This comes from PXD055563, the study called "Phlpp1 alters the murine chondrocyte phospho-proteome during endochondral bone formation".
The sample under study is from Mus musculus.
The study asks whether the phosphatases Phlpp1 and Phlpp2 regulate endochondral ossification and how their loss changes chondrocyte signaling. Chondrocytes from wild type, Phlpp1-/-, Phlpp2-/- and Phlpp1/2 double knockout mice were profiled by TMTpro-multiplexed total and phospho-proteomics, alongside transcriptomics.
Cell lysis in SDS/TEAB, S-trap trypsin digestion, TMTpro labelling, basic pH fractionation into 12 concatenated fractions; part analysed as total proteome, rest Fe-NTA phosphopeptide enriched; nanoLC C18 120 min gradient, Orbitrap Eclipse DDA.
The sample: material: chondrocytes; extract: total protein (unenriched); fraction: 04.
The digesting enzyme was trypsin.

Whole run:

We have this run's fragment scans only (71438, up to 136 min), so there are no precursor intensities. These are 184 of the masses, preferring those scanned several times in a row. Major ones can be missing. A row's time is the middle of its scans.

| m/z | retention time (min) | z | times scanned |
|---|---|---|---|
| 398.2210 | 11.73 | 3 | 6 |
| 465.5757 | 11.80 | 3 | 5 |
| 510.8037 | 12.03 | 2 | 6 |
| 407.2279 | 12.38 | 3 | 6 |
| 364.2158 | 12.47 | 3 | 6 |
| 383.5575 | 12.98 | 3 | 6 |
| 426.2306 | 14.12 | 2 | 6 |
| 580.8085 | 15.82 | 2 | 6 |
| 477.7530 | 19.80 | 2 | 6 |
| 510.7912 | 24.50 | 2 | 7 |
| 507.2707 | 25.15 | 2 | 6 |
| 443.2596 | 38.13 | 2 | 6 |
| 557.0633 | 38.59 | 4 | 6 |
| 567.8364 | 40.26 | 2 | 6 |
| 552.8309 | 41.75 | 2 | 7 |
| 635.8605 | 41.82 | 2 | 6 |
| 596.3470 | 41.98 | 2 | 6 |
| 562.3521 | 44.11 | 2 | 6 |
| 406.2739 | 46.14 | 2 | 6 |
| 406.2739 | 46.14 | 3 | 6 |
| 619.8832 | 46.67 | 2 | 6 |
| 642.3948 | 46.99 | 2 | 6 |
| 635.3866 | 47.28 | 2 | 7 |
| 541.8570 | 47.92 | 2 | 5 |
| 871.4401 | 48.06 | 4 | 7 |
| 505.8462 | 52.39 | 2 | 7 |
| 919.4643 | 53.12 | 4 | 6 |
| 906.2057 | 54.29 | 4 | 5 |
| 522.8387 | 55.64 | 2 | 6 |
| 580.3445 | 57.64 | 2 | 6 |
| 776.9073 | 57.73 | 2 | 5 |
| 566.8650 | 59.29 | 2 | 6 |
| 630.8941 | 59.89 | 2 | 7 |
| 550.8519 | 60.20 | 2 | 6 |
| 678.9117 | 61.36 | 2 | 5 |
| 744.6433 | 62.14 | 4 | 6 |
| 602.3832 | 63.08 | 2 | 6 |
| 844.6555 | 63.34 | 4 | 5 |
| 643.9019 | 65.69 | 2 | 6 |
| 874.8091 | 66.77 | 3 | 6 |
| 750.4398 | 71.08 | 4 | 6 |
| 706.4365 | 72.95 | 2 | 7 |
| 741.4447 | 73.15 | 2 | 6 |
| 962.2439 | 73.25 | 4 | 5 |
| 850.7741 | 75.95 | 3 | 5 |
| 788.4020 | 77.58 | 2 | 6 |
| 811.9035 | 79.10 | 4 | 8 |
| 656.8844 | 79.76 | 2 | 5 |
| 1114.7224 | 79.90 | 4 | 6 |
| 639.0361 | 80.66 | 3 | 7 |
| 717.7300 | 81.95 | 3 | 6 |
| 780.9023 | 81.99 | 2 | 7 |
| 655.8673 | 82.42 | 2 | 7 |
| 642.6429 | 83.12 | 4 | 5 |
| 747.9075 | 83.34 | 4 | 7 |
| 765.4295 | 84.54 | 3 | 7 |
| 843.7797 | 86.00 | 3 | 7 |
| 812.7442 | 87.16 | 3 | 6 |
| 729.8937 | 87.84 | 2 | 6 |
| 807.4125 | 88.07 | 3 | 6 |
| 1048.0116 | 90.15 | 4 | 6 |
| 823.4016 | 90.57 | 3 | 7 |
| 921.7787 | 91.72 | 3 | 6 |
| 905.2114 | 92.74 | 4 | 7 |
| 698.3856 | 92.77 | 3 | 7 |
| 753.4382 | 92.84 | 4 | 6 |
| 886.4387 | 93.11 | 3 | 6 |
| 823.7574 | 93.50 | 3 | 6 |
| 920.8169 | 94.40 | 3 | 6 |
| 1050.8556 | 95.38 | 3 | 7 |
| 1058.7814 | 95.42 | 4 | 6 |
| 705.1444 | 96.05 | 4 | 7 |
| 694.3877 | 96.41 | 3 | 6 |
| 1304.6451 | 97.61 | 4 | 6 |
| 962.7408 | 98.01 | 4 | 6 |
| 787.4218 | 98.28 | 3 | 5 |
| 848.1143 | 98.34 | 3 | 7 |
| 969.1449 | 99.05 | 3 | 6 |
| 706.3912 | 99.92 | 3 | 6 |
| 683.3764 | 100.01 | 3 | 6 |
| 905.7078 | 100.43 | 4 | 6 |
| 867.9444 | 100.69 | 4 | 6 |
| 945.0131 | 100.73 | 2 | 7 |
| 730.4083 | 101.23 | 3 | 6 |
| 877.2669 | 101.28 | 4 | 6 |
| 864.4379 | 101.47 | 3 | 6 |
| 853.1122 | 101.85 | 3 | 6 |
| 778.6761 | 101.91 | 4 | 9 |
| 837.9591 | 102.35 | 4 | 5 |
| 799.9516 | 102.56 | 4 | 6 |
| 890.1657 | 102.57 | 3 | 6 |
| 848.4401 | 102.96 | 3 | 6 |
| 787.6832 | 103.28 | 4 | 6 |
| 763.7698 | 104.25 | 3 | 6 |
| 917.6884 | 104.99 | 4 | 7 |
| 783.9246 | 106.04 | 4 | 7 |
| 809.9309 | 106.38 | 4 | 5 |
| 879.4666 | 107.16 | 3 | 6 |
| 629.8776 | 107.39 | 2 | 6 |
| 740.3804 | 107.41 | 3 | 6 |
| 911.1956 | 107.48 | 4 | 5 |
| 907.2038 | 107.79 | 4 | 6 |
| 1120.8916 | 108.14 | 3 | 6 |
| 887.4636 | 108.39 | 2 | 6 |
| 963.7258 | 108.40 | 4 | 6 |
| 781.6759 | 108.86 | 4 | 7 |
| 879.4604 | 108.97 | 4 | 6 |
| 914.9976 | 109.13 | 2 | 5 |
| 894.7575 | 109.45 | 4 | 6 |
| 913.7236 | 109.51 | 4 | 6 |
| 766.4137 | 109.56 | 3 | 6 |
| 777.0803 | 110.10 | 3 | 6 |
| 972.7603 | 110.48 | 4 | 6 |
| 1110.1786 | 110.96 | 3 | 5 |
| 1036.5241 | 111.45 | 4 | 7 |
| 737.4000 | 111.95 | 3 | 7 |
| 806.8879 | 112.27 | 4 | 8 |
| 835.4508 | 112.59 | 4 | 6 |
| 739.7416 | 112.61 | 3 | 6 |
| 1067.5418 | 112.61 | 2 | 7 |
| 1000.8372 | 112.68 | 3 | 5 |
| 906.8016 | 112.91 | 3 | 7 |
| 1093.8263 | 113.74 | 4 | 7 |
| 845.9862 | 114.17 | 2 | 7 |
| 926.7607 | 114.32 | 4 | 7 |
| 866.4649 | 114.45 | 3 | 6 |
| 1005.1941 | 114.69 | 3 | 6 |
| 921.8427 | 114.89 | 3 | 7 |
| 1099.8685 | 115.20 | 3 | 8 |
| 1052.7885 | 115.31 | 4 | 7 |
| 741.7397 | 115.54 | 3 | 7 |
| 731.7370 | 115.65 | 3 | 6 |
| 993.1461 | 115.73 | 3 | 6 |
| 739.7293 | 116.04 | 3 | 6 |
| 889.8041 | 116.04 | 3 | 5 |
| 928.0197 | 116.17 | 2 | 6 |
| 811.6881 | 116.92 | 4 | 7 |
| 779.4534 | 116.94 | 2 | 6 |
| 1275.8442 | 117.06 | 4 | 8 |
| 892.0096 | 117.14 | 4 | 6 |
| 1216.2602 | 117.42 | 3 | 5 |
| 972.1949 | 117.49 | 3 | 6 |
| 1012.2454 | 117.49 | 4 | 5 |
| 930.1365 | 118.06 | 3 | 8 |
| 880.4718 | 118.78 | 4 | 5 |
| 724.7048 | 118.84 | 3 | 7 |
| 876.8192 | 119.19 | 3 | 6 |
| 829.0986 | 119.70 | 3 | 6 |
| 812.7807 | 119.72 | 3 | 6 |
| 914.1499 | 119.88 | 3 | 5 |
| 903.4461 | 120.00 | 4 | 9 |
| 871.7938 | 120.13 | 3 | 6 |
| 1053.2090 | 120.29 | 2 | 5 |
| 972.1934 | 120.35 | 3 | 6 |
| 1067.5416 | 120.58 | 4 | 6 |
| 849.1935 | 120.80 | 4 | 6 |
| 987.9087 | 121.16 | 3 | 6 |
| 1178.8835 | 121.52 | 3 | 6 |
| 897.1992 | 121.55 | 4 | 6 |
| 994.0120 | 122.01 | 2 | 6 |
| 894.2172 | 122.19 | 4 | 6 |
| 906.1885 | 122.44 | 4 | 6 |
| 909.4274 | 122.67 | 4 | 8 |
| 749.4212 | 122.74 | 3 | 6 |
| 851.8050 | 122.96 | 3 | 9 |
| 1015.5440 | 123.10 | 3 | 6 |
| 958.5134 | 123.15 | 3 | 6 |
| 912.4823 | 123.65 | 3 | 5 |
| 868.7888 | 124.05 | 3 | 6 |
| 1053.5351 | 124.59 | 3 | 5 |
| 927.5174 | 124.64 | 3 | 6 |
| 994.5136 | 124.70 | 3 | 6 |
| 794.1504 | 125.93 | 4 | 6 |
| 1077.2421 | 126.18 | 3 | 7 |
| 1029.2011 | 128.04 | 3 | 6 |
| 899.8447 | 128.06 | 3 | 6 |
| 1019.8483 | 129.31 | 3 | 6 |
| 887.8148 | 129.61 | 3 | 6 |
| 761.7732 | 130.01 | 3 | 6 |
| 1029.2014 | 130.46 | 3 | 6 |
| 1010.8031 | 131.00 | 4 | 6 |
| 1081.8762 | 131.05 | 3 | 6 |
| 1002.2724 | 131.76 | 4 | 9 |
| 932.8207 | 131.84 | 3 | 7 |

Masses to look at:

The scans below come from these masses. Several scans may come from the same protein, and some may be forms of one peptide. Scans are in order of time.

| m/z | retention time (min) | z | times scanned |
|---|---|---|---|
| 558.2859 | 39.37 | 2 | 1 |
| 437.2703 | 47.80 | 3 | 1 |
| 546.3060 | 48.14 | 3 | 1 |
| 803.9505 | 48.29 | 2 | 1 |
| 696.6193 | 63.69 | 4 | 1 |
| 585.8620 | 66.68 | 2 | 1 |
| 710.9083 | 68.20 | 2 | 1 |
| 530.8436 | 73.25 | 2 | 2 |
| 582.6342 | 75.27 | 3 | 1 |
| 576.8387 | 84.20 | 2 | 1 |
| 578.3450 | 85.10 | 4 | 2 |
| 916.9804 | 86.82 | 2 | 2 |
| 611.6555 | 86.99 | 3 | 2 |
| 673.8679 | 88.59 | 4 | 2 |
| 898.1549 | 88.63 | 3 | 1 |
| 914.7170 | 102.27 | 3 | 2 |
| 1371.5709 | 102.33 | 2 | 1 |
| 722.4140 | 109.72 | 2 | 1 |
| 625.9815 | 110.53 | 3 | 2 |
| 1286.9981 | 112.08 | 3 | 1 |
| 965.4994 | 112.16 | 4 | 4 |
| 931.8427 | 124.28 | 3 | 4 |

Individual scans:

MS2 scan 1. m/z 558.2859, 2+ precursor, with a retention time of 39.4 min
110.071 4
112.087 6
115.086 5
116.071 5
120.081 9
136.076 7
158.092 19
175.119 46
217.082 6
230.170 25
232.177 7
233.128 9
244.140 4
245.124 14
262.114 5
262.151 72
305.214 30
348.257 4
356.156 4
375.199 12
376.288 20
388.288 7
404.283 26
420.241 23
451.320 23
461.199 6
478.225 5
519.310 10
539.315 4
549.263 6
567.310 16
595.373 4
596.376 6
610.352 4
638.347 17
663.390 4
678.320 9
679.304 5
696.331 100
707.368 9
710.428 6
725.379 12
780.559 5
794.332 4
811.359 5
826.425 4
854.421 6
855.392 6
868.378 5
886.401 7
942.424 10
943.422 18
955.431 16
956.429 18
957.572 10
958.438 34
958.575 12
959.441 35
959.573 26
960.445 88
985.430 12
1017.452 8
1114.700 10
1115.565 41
Best hit: (tmtpro)-DFASESR
ID confidence: confident
Ion assignments:
- Imm-R-NH3, 112.087
- Imm-F, 120.081
- y1-NH3, 158.092
- y1, 175.119
- y2-H2O, 244.140
- y2-NH3, 245.124
- y2, 262.151
- whole tag, 305.214
- b1, 420.241
- y4-NH3, 461.199
- y4, 478.225
- a2, 539.315
- y5, 549.263
- b2, 567.310
- a3, 610.352
- b3, 638.347
- y6-H2O, 678.320
- y6-NH3, 679.304
- y6, 696.331
- b4-H2O, 707.368
- b4, 725.379
- a5, 826.425
- b5, 854.421
- precursor, 1115.565

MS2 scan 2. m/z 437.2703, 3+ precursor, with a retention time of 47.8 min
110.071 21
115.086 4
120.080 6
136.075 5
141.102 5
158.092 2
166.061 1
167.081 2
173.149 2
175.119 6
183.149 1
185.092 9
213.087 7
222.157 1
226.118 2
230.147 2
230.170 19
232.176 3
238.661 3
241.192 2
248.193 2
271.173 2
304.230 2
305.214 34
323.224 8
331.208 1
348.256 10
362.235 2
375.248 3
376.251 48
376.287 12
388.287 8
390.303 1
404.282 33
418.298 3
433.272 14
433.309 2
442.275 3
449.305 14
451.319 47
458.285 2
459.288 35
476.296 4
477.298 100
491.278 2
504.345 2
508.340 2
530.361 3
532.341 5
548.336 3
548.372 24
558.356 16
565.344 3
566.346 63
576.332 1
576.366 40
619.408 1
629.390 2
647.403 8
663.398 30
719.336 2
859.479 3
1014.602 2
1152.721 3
Best hit: (tmtpro)-ATVAPDK(tmtpro)
ID confidence: confident
Ion assignments:
- internal PD-CO, 185.092
- internal PD, 213.087
- whole tag, 305.214
- a1, 348.256
- b1, 376.251
- y1-H2O, 433.309
- a2, 449.305
- y1, 451.319
- b2-H2O, 459.288
- b2, 477.298
- y2-H2O, 548.336
- a3, 548.372
- b3-H2O, 558.356
- y2, 566.346
- b3, 576.366
- a4, 619.408
- b4-H2O, 629.390
- b4, 647.403
- y3, 663.398
- b6, 859.479

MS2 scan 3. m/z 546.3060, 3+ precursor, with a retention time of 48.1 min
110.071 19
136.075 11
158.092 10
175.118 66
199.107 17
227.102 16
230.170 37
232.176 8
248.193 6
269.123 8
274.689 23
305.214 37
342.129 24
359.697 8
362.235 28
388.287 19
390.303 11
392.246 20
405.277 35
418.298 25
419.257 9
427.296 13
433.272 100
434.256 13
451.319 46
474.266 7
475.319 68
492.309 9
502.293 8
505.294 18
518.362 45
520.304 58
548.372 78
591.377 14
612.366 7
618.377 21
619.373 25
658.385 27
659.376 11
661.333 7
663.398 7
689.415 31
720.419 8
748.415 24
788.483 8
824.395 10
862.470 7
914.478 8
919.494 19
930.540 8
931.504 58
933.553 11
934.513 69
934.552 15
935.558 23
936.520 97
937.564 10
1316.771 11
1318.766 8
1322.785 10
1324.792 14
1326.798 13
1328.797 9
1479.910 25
Best hit: (tmtpro)-SQVEPEDPK(tmtpro)
ID confidence: confident
Ion assignments:
- y2²⁺, 274.689
- whole tag, 305.214
- internal PED, 342.129
- b1, 392.246
- y1, 451.319
- a2, 492.309
- b2-H2O, 502.293
- b2, 520.304
- y2, 548.372
- a3, 591.377
- b3, 619.373
- y3, 663.398
- a4, 720.419
- b4, 748.415
Further peaks fit a co-eluting peptide: (tmtpro)-EALAVER (2+), giving y1 175.118, y4 474.266, b2 505.294, b3 618.377, y6 658.385, b4 689.415, b5 788.483

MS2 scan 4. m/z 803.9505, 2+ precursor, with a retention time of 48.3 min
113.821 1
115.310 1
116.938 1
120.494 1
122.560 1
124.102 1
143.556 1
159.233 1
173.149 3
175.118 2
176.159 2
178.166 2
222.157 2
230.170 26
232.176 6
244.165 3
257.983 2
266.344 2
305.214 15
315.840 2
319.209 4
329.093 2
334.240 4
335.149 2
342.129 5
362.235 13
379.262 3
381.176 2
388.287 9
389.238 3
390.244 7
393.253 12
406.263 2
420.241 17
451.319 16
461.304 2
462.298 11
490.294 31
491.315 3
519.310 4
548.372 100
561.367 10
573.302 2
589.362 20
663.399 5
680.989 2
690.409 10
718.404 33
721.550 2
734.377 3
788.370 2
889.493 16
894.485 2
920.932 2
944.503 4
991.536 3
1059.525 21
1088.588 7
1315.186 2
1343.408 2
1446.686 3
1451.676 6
Best hit: (tmtpro)-GQVEPEDPK(tmtpro)
ID confidence: confident
Ion assignments:
- whole tag, 305.214
- a1, 334.240
- internal PED, 342.129
- b1, 362.235
- y1, 451.319
- a2, 462.298
- b2, 490.294
- y2, 548.372
- a3, 561.367
- b3, 589.362
- y3, 663.399
- a4, 690.409
- b4, 718.404
- y5, 889.493
- b6, 944.503
- b7, 1059.525

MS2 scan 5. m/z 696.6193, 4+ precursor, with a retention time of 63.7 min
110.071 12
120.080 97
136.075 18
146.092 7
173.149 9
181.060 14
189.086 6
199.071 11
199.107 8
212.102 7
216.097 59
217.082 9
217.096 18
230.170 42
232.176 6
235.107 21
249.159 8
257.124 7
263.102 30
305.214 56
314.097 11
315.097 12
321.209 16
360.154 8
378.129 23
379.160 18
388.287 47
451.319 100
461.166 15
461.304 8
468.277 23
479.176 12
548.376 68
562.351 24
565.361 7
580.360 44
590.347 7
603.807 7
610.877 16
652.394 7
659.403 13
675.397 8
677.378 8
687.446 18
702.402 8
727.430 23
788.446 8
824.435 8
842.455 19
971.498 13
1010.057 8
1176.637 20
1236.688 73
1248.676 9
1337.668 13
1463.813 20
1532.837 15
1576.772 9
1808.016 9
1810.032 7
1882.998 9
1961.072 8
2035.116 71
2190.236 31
Best hit: FDDTNPEK(tmtpro)EK(tmtpro)EDFEK(tmtpro)
ID confidence: confident
Ion assignments:
- Imm-F, 120.080
- a2, 235.107
- b2, 263.102
- whole tag, 305.214
- b3, 378.129
- y1, 451.319
- b4-H2O, 461.166
- b4, 479.176
- y2-H2O, 562.351
- y2, 580.360
- internal PEK(tmtpro), 659.403
- internal K(tmtpro)ED, 677.378
- y6²⁺, 702.402
- y3, 727.430
- internal PEK(tmtpro)E, 788.446
- y4, 842.455
- y5, 971.498
- y7, 1532.837

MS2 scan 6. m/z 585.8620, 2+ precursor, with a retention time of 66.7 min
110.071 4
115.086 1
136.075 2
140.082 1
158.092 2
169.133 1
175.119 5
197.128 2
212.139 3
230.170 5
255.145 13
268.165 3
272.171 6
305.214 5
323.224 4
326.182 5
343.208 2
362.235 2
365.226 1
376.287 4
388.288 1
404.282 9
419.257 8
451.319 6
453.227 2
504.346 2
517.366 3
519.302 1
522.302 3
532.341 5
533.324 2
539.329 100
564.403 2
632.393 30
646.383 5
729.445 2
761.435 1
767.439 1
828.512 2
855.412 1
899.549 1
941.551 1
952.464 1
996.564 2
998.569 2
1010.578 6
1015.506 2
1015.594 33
Best hit: (tmtpro)-VIDPVAPR
ID confidence: confident
Ion assignments:
- y1-NH3, 158.092
- internal PV-CO, 169.133
- y1, 175.119
- internal PV, 197.128
- y2-NH3, 255.145
- internal PVA, 268.165
- y2, 272.171
- whole tag, 305.214
- y3-NH3, 326.182
- y3, 343.208
- a1, 376.287
- b1, 404.282
- b2, 517.366
- y5-NH3, 522.302
- y5, 539.329
- b3, 632.393
- b4, 729.445
- y7, 767.439
- b5, 828.512
- b6, 899.549

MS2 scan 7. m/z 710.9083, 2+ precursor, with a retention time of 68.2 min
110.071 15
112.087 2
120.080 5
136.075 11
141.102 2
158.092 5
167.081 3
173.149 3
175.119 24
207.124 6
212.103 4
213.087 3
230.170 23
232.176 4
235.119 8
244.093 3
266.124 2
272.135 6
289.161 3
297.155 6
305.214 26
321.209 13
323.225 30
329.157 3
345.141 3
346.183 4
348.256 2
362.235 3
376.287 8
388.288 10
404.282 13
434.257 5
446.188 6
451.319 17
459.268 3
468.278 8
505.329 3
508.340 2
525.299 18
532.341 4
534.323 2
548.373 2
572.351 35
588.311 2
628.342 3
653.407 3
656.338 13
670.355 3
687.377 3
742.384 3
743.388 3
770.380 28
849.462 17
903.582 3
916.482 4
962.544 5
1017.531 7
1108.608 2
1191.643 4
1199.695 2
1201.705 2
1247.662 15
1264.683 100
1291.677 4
Best hit: (tmtpro)-VTTQDLIGNR
ID confidence: confident
Ion assignments:
- Imm-R-NH3, 112.087
- y1-NH3, 158.092
- y1, 175.119
- y2-NH3, 272.135
- y2, 289.161
- whole tag, 305.214
- y3-NH3, 329.157
- internal TQD, 345.141
- y3, 346.183
- a1, 376.287
- b1, 404.282
- internal TTQD, 446.188
- y4, 459.268
- b2, 505.329
- y5, 572.351
- y6-NH3, 670.355
- y6, 687.377
- b5, 849.462
- y8, 916.482
- b6, 962.544
- y9, 1017.531

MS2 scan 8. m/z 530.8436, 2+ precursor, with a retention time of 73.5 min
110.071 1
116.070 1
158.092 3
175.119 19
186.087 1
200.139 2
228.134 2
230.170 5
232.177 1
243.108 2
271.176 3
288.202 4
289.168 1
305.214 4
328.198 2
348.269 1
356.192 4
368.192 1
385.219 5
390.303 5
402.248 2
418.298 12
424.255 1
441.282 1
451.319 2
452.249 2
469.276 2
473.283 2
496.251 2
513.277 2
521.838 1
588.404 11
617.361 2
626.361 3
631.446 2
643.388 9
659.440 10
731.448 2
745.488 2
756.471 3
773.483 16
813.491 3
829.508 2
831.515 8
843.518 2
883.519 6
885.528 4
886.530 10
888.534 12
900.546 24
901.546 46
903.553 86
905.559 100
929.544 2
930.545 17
Best hit: (tmtpro)-LLGANIR
ID confidence: likely
Also possible: (tmtpro)-ILGANIR - unlikely
Ion assignments for the first candidate:
- y1-NH3, 158.092
- y1, 175.119
- internal GAN, 243.108
- y2-NH3, 271.176
- y2, 288.202
- whole tag, 305.214
- internal LGAN, 356.192
- y3-NH3, 385.219
- a1, 390.303
- y3, 402.248
- b1, 418.298
- y4, 473.283
- y5-NH3, 513.277
- precursor-H2O²⁺, 521.838
- b3, 588.404
- y6-NH3, 626.361
- a4, 631.446
- y6, 643.388
- b4, 659.440
- a5, 745.488
- b5, 773.483

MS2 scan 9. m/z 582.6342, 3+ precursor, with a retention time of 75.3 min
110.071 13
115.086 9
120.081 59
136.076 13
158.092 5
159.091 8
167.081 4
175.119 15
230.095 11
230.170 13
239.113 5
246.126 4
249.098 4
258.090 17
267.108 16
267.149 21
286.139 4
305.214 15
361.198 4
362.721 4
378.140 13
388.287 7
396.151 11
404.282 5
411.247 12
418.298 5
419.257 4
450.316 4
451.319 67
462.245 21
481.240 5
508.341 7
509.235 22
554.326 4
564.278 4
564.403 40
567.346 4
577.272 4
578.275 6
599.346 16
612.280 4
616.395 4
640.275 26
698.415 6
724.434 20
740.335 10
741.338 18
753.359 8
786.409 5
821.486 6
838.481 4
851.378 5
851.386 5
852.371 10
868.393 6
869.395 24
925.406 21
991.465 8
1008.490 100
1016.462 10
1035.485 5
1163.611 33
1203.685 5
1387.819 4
Best hit: HEELMLGDPC(cam)LK(tmtpro)
ID confidence: confident
Ion assignments:
- Imm-H, 110.071
- a2, 239.113
- b2-H2O, 249.098
- b2, 267.108
- internal LGD, 286.139
- whole tag, 305.214
- y3²⁺, 362.721
- b3-H2O, 378.140
- b3, 396.151
- y4²⁺, 411.247
- y1, 451.319
- a4, 481.240
- b4, 509.235
- y2, 564.403
- a5, 612.280
- b5, 640.275
- y3, 724.434
- b6, 753.359
- y4, 821.486
- b8, 925.406

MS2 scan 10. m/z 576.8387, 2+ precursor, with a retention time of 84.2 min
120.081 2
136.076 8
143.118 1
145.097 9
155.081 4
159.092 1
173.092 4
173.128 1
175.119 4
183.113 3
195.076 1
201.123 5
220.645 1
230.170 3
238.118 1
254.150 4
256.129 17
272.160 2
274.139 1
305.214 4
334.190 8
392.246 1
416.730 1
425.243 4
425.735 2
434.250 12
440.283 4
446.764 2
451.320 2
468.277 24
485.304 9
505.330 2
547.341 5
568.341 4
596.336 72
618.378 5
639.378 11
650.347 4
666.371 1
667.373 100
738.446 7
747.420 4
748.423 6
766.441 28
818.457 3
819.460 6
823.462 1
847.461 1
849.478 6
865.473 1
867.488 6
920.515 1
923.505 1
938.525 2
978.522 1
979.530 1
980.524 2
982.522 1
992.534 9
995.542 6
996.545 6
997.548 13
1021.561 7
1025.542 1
Best hit: (tmtpro)-SLWSSLR
ID confidence: probable
Ion assignments:
- Imm-W, 159.092
- y1, 175.119
- whole tag, 305.214
- b1, 392.246
- b2, 505.330
- b5-H2O, 847.461
- b5, 865.473

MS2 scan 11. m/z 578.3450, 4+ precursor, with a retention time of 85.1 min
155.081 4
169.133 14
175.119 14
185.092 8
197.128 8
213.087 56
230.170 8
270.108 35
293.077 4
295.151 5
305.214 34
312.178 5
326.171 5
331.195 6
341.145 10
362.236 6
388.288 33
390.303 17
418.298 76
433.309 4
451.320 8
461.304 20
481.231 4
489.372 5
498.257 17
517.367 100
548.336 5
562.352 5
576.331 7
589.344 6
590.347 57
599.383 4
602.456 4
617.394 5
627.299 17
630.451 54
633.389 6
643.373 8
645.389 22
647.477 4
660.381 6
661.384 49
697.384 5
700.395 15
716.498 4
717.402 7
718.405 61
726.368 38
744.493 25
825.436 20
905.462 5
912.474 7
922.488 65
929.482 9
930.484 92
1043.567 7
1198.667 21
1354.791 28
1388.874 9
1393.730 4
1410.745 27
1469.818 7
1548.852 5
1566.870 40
Best hit: (tmtpro)-IVLNPDK(tmtpro)PVVEWHR
ID confidence: confident
Ion assignments:
- internal PV-CO, 169.133
- y1, 175.119
- internal PD-CO, 185.092
- internal PV, 197.128
- internal PD, 213.087
- y2-NH3, 295.151
- whole tag, 305.214
- y2, 312.178
- a1, 390.303
- b1, 418.298
- y3-NH3, 481.231
- a2, 489.372
- y3, 498.257
- b2, 517.367
- internal DK(tmtpro), 548.336
- a3, 602.456
- y4, 627.299
- b3, 630.451
- internal PDK(tmtpro), 645.389
- a4, 716.498
- y5, 726.368
- b4, 744.493
- y6, 825.436
- y7-NH3, 905.462
- y7, 922.488
- y8, 1354.791
- b7, 1388.874
- y9, 1469.818
- y10-H2O, 1548.852
- y10, 1566.870

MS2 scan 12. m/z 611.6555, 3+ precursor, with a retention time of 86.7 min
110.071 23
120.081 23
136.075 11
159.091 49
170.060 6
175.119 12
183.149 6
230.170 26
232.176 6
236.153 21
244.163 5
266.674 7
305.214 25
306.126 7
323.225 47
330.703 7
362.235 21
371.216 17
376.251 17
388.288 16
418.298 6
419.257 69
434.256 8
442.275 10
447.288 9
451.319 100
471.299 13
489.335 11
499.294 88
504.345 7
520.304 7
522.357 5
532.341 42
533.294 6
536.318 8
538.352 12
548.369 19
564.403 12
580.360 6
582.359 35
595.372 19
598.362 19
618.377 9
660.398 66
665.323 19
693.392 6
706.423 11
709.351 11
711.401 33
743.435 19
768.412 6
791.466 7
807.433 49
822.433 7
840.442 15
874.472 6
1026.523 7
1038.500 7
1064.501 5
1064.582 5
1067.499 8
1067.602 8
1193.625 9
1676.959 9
Best hit: (tmtpro)-NLQM(ox)WEEMK(tmtpro)
ID confidence: confident
Ion assignments:
- Imm-W, 159.091
- whole tag, 305.214
- b1, 419.257
- y1, 451.319
- a2, 504.345
- b2, 532.341
- y2, 582.359
- b3, 660.398
- y3-H2O, 693.392
- y3, 711.401
- b4-CH4SO, 743.435
- b4, 807.433
- y4-H2O, 822.433
- y4, 840.442
- y5, 1026.523

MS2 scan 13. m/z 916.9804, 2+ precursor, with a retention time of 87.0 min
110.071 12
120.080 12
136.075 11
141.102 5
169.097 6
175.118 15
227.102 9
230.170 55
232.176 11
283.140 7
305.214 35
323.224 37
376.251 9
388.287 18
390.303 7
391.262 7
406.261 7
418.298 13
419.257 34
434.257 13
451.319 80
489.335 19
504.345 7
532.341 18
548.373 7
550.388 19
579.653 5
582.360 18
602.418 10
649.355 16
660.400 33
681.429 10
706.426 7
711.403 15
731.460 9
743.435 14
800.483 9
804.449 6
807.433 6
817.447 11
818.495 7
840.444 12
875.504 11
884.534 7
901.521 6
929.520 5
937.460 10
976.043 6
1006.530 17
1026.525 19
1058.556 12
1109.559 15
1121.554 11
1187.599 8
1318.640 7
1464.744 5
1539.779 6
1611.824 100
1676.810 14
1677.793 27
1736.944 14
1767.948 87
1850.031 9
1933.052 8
Same neutral mass as scan 12, at another charge and at about the same time. The peaks in common include scan 12's b2, b3, b4, y1, y2, y3, y4 and y5.
Best hit: (tmtpro)-NLQM(ox)WEEMK(tmtpro)
ID confidence: confident
Ion assignments:
- whole tag, 305.214
- a1, 391.262
- b1, 419.257
- y1, 451.319
- a2, 504.345
- b2, 532.341
- y2, 582.360
- b3, 660.400
- y3, 711.403
- b4-CH4SO, 743.435
- b4, 807.433
- y4, 840.444
- b5-CH4SO, 929.520
- y5, 1026.525
- b6-CH4SO, 1058.556
- y6-CH4SO, 1109.559
- b7-CH4SO, 1187.599
- b8-CH4SO, 1318.640

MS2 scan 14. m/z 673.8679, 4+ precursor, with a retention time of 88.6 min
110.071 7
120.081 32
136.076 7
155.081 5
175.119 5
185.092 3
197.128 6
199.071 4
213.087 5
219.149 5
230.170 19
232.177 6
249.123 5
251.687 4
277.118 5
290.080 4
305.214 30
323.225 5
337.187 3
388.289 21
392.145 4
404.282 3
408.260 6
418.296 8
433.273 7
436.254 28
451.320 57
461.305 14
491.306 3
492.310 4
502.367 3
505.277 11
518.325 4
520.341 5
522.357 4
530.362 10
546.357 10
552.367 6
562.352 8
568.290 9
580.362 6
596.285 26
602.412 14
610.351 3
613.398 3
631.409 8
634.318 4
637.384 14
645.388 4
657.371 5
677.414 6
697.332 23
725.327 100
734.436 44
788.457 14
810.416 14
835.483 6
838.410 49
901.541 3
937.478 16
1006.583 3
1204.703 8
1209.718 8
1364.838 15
Best hit: (tmtpro)-MC(cam)EIVFEDPK(tmtpro)TPGEK(tmtpro)
ID confidence: confident
Ion assignments:
- Imm-F, 120.081
- internal PG, 155.081
- internal DP-CO, 185.092
- internal DP, 213.087
- internal FE-CO, 249.123
- internal FE, 277.118
- internal C(cam)E, 290.080
- whole tag, 305.214
- internal FED, 392.145
- a1, 408.260
- b1, 436.254
- y1, 451.320
- internal PK(tmtpro)-CO, 502.367
- internal PK(tmtpro), 530.362
- y2-H2O, 562.352
- a2, 568.290
- y2, 580.362
- b2, 596.285
- internal PK(tmtpro)T-H2O, 613.398
- internal PK(tmtpro)T, 631.409
- y3, 637.384
- internal DPK(tmtpro), 645.388
- a3, 697.332
- b3, 725.327
- y4, 734.436
- a4, 810.416
- y5, 835.483
- b4, 838.410
- b5, 937.478
- y7, 1364.838

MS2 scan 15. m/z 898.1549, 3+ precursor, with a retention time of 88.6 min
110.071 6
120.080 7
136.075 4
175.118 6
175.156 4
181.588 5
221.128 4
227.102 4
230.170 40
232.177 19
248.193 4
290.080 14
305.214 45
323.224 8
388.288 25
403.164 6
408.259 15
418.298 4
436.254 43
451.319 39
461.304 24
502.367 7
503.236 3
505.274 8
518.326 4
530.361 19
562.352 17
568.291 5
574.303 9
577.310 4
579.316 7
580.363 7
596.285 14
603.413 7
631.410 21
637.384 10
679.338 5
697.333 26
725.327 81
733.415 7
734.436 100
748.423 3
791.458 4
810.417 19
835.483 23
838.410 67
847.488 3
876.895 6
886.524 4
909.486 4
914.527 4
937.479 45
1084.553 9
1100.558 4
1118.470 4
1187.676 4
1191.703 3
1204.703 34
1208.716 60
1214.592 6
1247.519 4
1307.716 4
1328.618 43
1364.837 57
Same neutral mass as scan 14, at another charge and at about the same time. Shared peaks include that scan's b4, b5, y1, y2, y3, y4, y5 and y7.
Best hit: (tmtpro)-MC(cam)EIVFEDPK(tmtpro)TPGEK(tmtpro)
ID confidence: confident
Ion assignments:
- Imm-F, 120.080
- internal C(cam)E, 290.080
- whole tag, 305.214
- internal C(cam)EI, 403.164
- a1, 408.259
- b1, 436.254
- y1, 451.319
- internal PK(tmtpro)-CO, 502.367
- internal PK(tmtpro), 530.361
- y2-H2O, 562.352
- a2, 568.291
- y2, 580.363
- b2, 596.285
- internal PK(tmtpro)T, 631.410
- y3, 637.384
- a3, 697.333
- b3, 725.327
- y4, 734.436
- a4, 810.417
- y5, 835.483
- b4, 838.410
- a5, 909.486
- internal PK(tmtpro)TPGE, 914.527
- b5, 937.479
- b6, 1084.553
- b8, 1328.618
- y7, 1364.837

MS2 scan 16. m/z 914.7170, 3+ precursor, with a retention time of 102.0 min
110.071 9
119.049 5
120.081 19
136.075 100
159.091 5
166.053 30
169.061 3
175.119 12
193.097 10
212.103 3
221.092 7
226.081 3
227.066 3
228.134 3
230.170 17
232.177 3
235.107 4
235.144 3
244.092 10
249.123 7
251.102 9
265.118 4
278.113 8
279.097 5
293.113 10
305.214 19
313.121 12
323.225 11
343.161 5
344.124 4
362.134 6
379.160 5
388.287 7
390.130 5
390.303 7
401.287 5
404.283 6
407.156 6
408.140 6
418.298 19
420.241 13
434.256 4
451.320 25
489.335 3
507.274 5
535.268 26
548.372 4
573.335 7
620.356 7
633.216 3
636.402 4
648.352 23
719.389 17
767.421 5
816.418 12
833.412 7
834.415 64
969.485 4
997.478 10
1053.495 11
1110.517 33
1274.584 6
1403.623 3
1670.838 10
Best hit: (tmtpro)-DDLADYGGYEGGYVQDYEDFM(ox)
ID confidence: confident
Ion assignments:
- Imm-F, 120.081
- Imm-Y, 136.075
- y1, 166.053
- internal YG-CO, 193.097
- internal YG, 221.092
- internal VQ, 228.134
- internal QD, 244.092
- y2-CH4SO, 249.123
- internal DY-CO, 251.102
- internal YE-CO, 265.118
- internal YGG, 278.113
- internal DY, 279.097
- internal YE, 293.113
- whole tag, 305.214
- y2, 313.121
- internal VQD, 343.161
- internal DYE-H2O, 390.130
- internal QDY, 407.156
- internal DYE, 408.140
- b1, 420.241
- a2, 507.274
- b2, 535.268
- a3, 620.356
- b3, 648.352
- b4, 719.389
- b5, 834.415
- a6, 969.485
- b6, 997.478
- b9, 1274.584
- b10, 1403.623

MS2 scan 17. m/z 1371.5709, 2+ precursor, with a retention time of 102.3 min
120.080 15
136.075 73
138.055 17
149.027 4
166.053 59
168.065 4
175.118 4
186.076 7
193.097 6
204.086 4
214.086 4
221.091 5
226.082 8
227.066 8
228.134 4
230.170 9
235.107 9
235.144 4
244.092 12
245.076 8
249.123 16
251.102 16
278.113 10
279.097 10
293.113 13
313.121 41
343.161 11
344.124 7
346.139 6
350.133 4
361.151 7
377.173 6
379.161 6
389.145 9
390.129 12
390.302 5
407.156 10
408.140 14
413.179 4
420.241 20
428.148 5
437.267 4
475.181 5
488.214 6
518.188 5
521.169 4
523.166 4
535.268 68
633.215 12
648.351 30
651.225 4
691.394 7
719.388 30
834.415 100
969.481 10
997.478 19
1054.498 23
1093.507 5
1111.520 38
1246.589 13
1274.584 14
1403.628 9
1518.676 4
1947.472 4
The same neutral mass as scan 16, at another charge and at about the same time. Shared peaks include scan 16's b3, b4, b5, b6, b9, b10, y1 and y2.
Best hit: (tmtpro)-DDLADYGGYEGGYVQDYEDFM(ox)
ID confidence: confident
Ion assignments:
- Imm-F, 120.080
- Imm-Y, 136.075
- y1, 166.053
- internal YG-CO, 193.097
- internal YG, 221.091
- internal ED-H2O, 227.066
- internal VQ, 228.134
- internal QD, 244.092
- internal ED, 245.076
- y2-CH4SO, 249.123
- internal DY-CO, 251.102
- internal YGG, 278.113
- internal DY, 279.097
- internal YE, 293.113
- y2, 313.121
- internal VQD, 343.161
- internal ADY, 350.133
- internal DYE-H2O, 390.129
- internal QDY, 407.156
- internal DYE, 408.140
- b1, 420.241
- y3, 428.148
- internal DYED, 523.166
- b2, 535.268
- b3, 648.351
- a4, 691.394
- b4, 719.388
- b5, 834.415
- a6, 969.481
- b6, 997.478
- b7, 1054.498
- b8-H2O, 1093.507
- b8, 1111.520
- a9, 1246.589
- b9, 1274.584
- b10, 1403.628

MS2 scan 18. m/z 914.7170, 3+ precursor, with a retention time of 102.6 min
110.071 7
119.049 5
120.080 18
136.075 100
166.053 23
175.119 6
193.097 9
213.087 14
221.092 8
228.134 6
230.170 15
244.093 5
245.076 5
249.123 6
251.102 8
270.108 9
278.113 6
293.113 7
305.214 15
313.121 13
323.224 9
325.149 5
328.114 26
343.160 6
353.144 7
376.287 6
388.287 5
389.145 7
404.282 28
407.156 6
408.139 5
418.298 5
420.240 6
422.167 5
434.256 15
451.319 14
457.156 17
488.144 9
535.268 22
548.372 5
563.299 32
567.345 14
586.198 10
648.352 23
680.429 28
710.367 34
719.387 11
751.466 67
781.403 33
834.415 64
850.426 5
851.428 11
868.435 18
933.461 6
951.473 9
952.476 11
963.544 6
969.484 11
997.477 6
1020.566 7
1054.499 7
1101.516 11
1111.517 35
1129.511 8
Same precursor as scan 16. Shared peaks include scan 16's b1, b2, b3, b4, b5, b6, y1 and y2.
Best hit: (tmtpro)-DDLADYGGYEGGYVQDYEDFM(ox)
ID confidence: confident
Ion assignments:
- Imm-F, 120.080
- Imm-Y, 136.075
- y1, 166.053
- internal EGG, 244.093
- y2-CH4SO, 249.123
- internal YGG, 278.113
- whole tag, 305.214
- y2, 313.121
- internal VQD, 343.160
- internal QDY, 407.156
- internal DYE, 408.139
- b1, 420.240
- b2, 535.268
- b3, 648.352
- b4, 719.387
- b5, 834.415
- a6, 969.484
- b6, 997.477
- b7, 1054.499
- b8, 1111.517

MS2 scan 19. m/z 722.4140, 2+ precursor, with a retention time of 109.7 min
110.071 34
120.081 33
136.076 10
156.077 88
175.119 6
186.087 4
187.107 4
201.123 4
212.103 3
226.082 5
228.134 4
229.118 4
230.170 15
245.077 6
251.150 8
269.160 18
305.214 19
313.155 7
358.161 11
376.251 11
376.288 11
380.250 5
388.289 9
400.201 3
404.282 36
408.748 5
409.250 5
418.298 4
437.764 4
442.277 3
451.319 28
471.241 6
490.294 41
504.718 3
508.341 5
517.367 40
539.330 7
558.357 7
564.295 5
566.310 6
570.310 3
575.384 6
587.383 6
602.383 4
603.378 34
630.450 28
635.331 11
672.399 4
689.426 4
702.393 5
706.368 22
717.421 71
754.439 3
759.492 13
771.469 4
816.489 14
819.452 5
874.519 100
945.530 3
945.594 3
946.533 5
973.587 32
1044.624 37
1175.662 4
Best hit: (tmtpro)-VILEDVAMLH
ID confidence: confident
Ion assignments:
- Imm-H, 110.071
- y1, 156.077
- internal ED, 245.077
- y2-H2O, 251.150
- y2, 269.160
- whole tag, 305.214
- internal LED, 358.161
- a1, 376.288
- y3, 400.201
- b1, 404.282
- y4, 471.241
- b2, 517.367
- y5, 570.310
- b3, 630.450
- b4, 759.492
- b5, 874.519
- a6, 945.594
- b6, 973.587
- b7, 1044.624
- b8, 1175.662

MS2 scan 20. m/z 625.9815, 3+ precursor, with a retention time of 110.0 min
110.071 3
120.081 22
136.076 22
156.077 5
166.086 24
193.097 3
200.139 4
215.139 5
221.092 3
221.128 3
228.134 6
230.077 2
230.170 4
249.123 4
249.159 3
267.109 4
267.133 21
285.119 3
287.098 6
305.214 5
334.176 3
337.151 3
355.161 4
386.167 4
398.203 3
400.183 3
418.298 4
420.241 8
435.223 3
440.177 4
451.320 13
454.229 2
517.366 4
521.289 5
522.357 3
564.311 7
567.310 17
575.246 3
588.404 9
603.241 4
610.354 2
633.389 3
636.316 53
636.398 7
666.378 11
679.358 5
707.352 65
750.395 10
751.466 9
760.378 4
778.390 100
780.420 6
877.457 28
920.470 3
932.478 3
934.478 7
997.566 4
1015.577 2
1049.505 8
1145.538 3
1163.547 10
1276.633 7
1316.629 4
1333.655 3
Best hit: (tmtpro)-DTDAAVGDNIGYITF
ID confidence: confident
Ion assignments:
- Imm-F, 120.081
- Imm-Y, 136.076
- y1, 166.086
- internal GY-CO, 193.097
- internal NI-CO, 200.139
- internal IT, 215.139
- internal GY, 221.092
- internal NI, 228.134
- internal DN, 230.077
- y2-H2O, 249.123
- y2, 267.133
- internal GDN, 287.098
- whole tag, 305.214
- internal IGY, 334.176
- internal VGDN, 386.167
- internal GDNI, 400.183
- b1, 420.241
- internal GYIT, 435.223
- b2, 521.289
- b3, 636.316
- a4, 679.358
- b4, 707.352
- a5, 750.395
- b5-H2O, 760.378
- b5, 778.390
- b6, 877.457
- b7, 934.478
- b8, 1049.505
- b9-H2O, 1145.538
- b9, 1163.547
- b10, 1276.633
- b11-NH3, 1316.629
- b11, 1333.655

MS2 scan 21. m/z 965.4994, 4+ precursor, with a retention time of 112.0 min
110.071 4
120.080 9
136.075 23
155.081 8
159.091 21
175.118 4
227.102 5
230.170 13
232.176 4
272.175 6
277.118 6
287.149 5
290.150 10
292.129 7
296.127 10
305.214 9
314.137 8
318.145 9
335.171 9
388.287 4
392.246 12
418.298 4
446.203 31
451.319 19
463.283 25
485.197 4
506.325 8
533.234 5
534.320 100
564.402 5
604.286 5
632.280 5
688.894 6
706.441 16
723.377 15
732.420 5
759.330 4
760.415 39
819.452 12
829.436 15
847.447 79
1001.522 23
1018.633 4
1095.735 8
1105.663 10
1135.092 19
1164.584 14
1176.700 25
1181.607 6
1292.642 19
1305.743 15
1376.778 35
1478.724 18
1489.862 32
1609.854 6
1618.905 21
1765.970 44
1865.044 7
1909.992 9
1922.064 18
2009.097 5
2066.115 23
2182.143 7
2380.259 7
Best hit: (tmtpro)-SAAPESPGYQWLSDGSGVFEIAEASGVRPGTK(tmtpro)
ID confidence: confident
Ion assignments:
- Imm-F, 120.080
- Imm-Y, 136.075
- internal PG, 155.081
- Imm-W, 159.091
- internal PE, 227.102
- internal FE, 277.118
- internal YQ, 292.129
- whole tag, 305.214
- internal PGY, 318.145
- b1, 392.246
- internal PGYQ, 446.203
- y1, 451.319
- b2, 463.283
- a3, 506.325
- b3, 534.320
- internal PGYQW, 632.280
- y11²⁺, 688.894
- y4, 706.441
- a5, 732.420
- b5, 760.415
- a6, 819.452
- b6-H2O, 829.436
- b6, 847.447
- b8, 1001.522
- y7, 1018.633
- y8, 1105.663
- b9, 1164.584
- y9, 1176.700
- b10, 1292.642
- y10, 1305.743
- y11, 1376.778
- b11, 1478.724
- y12, 1489.862
- y13, 1618.905
- y14, 1765.970
- y15, 1865.044
- y16, 1922.064
- y17, 2009.097
- y18, 2066.115

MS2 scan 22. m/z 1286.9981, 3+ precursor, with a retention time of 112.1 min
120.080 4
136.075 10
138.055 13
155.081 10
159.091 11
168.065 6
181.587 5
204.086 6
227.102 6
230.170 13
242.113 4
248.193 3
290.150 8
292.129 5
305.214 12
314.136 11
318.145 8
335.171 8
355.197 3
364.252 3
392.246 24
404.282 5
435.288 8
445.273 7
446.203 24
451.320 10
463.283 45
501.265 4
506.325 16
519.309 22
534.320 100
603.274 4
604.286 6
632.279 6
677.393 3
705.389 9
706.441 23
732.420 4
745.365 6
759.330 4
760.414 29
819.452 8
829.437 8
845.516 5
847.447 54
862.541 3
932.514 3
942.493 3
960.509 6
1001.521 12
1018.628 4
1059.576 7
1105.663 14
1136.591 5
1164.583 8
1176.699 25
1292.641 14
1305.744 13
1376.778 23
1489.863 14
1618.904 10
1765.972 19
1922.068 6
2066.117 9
Same neutral mass as scan 21, at another charge and at about the same time. The peaks in common include that scan's y9, y10, y11, y12, y13, y14, y16 and y18.
Best hit: (tmtpro)-SAAPESPGYQWLSDGSGVFEIAEASGVRPGTK(tmtpro)
ID confidence: confident
Ion assignments:
- Imm-F, 120.080
- Imm-Y, 136.075
- internal PG, 155.081
- Imm-W, 159.091
- internal PE, 227.102
- internal SPG, 242.113
- internal YQ, 292.129
- whole tag, 305.214
- internal PES, 314.136
- internal PGY, 318.145
- a1, 364.252
- b1, 392.246
- a2, 435.288
- b2-H2O, 445.273
- internal PGYQ, 446.203
- y1, 451.320
- b2, 463.283
- a3, 506.325
- b3, 534.320
- internal PGYQW, 632.279
- y4, 706.441
- a5, 732.420
- internal PGYQWL, 745.365
- b5, 760.414
- a6, 819.452
- b6-H2O, 829.437
- y5-NH3, 845.516
- b6, 847.447
- y5, 862.541
- b8, 1001.521
- y7, 1018.628
- y8, 1105.663
- a9, 1136.591
- b9, 1164.583
- y9, 1176.699
- b10, 1292.641
- y10, 1305.744
- y11, 1376.778
- y12, 1489.863
- y13, 1618.904
- y14, 1765.972
- y16, 1922.068
- y18, 2066.117

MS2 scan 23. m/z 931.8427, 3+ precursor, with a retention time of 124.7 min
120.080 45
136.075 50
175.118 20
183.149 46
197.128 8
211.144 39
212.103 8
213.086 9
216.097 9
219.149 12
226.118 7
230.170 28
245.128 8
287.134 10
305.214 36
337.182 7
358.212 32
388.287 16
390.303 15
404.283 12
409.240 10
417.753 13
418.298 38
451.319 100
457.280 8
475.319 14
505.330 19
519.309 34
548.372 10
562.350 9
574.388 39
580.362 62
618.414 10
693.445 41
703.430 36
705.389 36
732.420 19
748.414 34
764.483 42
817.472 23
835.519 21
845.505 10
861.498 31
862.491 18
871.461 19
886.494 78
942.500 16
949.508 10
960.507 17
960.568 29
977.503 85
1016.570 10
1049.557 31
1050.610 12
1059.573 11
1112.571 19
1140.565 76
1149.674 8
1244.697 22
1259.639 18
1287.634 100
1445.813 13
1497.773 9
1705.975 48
Best hit: (tmtpro)-LGVENC(cam)YFPIFVSQAALEK(tmtpro)
ID confidence: confident
Ion assignments:
- Imm-F, 120.080
- Imm-Y, 136.075
- internal PI-CO, 183.149
- internal PI, 211.144
- internal SQ, 216.097
- internal FP, 245.128
- internal SQA, 287.134
- whole tag, 305.214
- internal FPI, 358.212
- a1, 390.303
- b1, 418.298
- y1, 451.319
- internal PIFV, 457.280
- b2, 475.319
- y2-H2O, 562.350
- b3, 574.388
- y2, 580.362
- y3, 693.445
- b4, 703.430
- y4, 764.483
- b5, 817.472
- y5, 835.519
- a6, 949.508
- b6, 977.503
- y7, 1050.610
- a7, 1112.571
- b7, 1140.565
- y8, 1149.674
- a8, 1259.639
- b8, 1287.634
- b10, 1497.773

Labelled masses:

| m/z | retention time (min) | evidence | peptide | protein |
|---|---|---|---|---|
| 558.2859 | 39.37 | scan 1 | (tmtpro)-DFASESR | Trap1 |
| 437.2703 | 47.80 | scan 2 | (tmtpro)-ATVAPDK(tmtpro) | Eprs1 |
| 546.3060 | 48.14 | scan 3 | (tmtpro)-SQVEPEDPK(tmtpro) | Ogfr |
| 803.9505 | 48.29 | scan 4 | (tmtpro)-GQVEPEDPK(tmtpro) | Ogfr |
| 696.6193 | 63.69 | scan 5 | FDDTNPEK(tmtpro)EK(tmtpro)EDFEK(tmtpro) | Eprs1 |
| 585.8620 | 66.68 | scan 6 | (tmtpro)-VIDPVAPR | Eprs1 |
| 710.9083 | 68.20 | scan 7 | (tmtpro)-VTTQDLIGNR | Dop1a |
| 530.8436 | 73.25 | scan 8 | (tmtpro)-LLGANIR (I or L uncertain) | Eprs1 (or a close relative) |
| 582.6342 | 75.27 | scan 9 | HEELMLGDPC(cam)LK(tmtpro) | Eprs1 |
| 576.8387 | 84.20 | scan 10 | (tmtpro)-SLWSSLR | Adpgk |
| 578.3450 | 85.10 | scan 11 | (tmtpro)-IVLNPDK(tmtpro)PVVEWHR | Adpgk |
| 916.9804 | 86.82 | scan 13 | (tmtpro)-NLQM(ox)WEEMK(tmtpro) | Eprs1 |
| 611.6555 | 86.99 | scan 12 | (tmtpro)-NLQM(ox)WEEMK(tmtpro) | Eprs1 |
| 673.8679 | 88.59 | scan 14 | (tmtpro)-MC(cam)EIVFEDPK(tmtpro)TPGEK(tmtpro) | Eprs1 |
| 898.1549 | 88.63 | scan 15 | (tmtpro)-MC(cam)EIVFEDPK(tmtpro)TPGEK(tmtpro) | Eprs1 |
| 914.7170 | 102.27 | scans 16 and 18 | (tmtpro)-DDLADYGGYEGGYVQDYEDFM(ox) | Eif3j1 (or a close relative) |
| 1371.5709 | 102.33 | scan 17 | (tmtpro)-DDLADYGGYEGGYVQDYEDFM(ox) | Eif3j1 (or a close relative) |
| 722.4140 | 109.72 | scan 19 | (tmtpro)-VILEDVAMLH | Eprs1 |
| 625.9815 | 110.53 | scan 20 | (tmtpro)-DTDAAVGDNIGYITF | Arpc2 |
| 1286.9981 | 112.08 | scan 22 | (tmtpro)-SAAPESPGYQWLSDGSGVFEIAEASGVRPGTK(tmtpro) | Trap1 |
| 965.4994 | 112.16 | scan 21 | (tmtpro)-SAAPESPGYQWLSDGSGVFEIAEASGVRPGTK(tmtpro) | Trap1 |
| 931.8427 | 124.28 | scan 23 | (tmtpro)-LGVENC(cam)YFPIFVSQAALEK(tmtpro) | Eprs1 |

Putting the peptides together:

- Scans 1, 21 and 22: 2 peptides of Heat shock protein 75 kDa, mitochondrial (Trap1, Q9CQN1). These scans cover residues 223-254 and 265-271 of its 706 residues.
- Scans 2, 5, 6, 8, 9, 12, 13, 14, 15, 19 and 23: 9 peptides of Bifunctional glutamate/proline--tRNA ligase (Eprs1, Q8CGC7). These scans cover residues 174-180, 236-260, 319-327, 499-506, 651-662, 1071-1089, 1251-1265 and 1334-1340 of its 1512 residues. 1 of the peptides could also come from a close relative.
- Scans 3 and 4: 2 peptides of Opioid growth factor receptor (Ogfr, Q99PG2). These scans cover residues 509-517 and 554-562 of its 633 residues.
- Scans 10 and 11: 2 peptides of ADP-dependent glucokinase (Adpgk, Q8VDL4). These scans cover residues 34-40 and 444-457 of its 496 residues.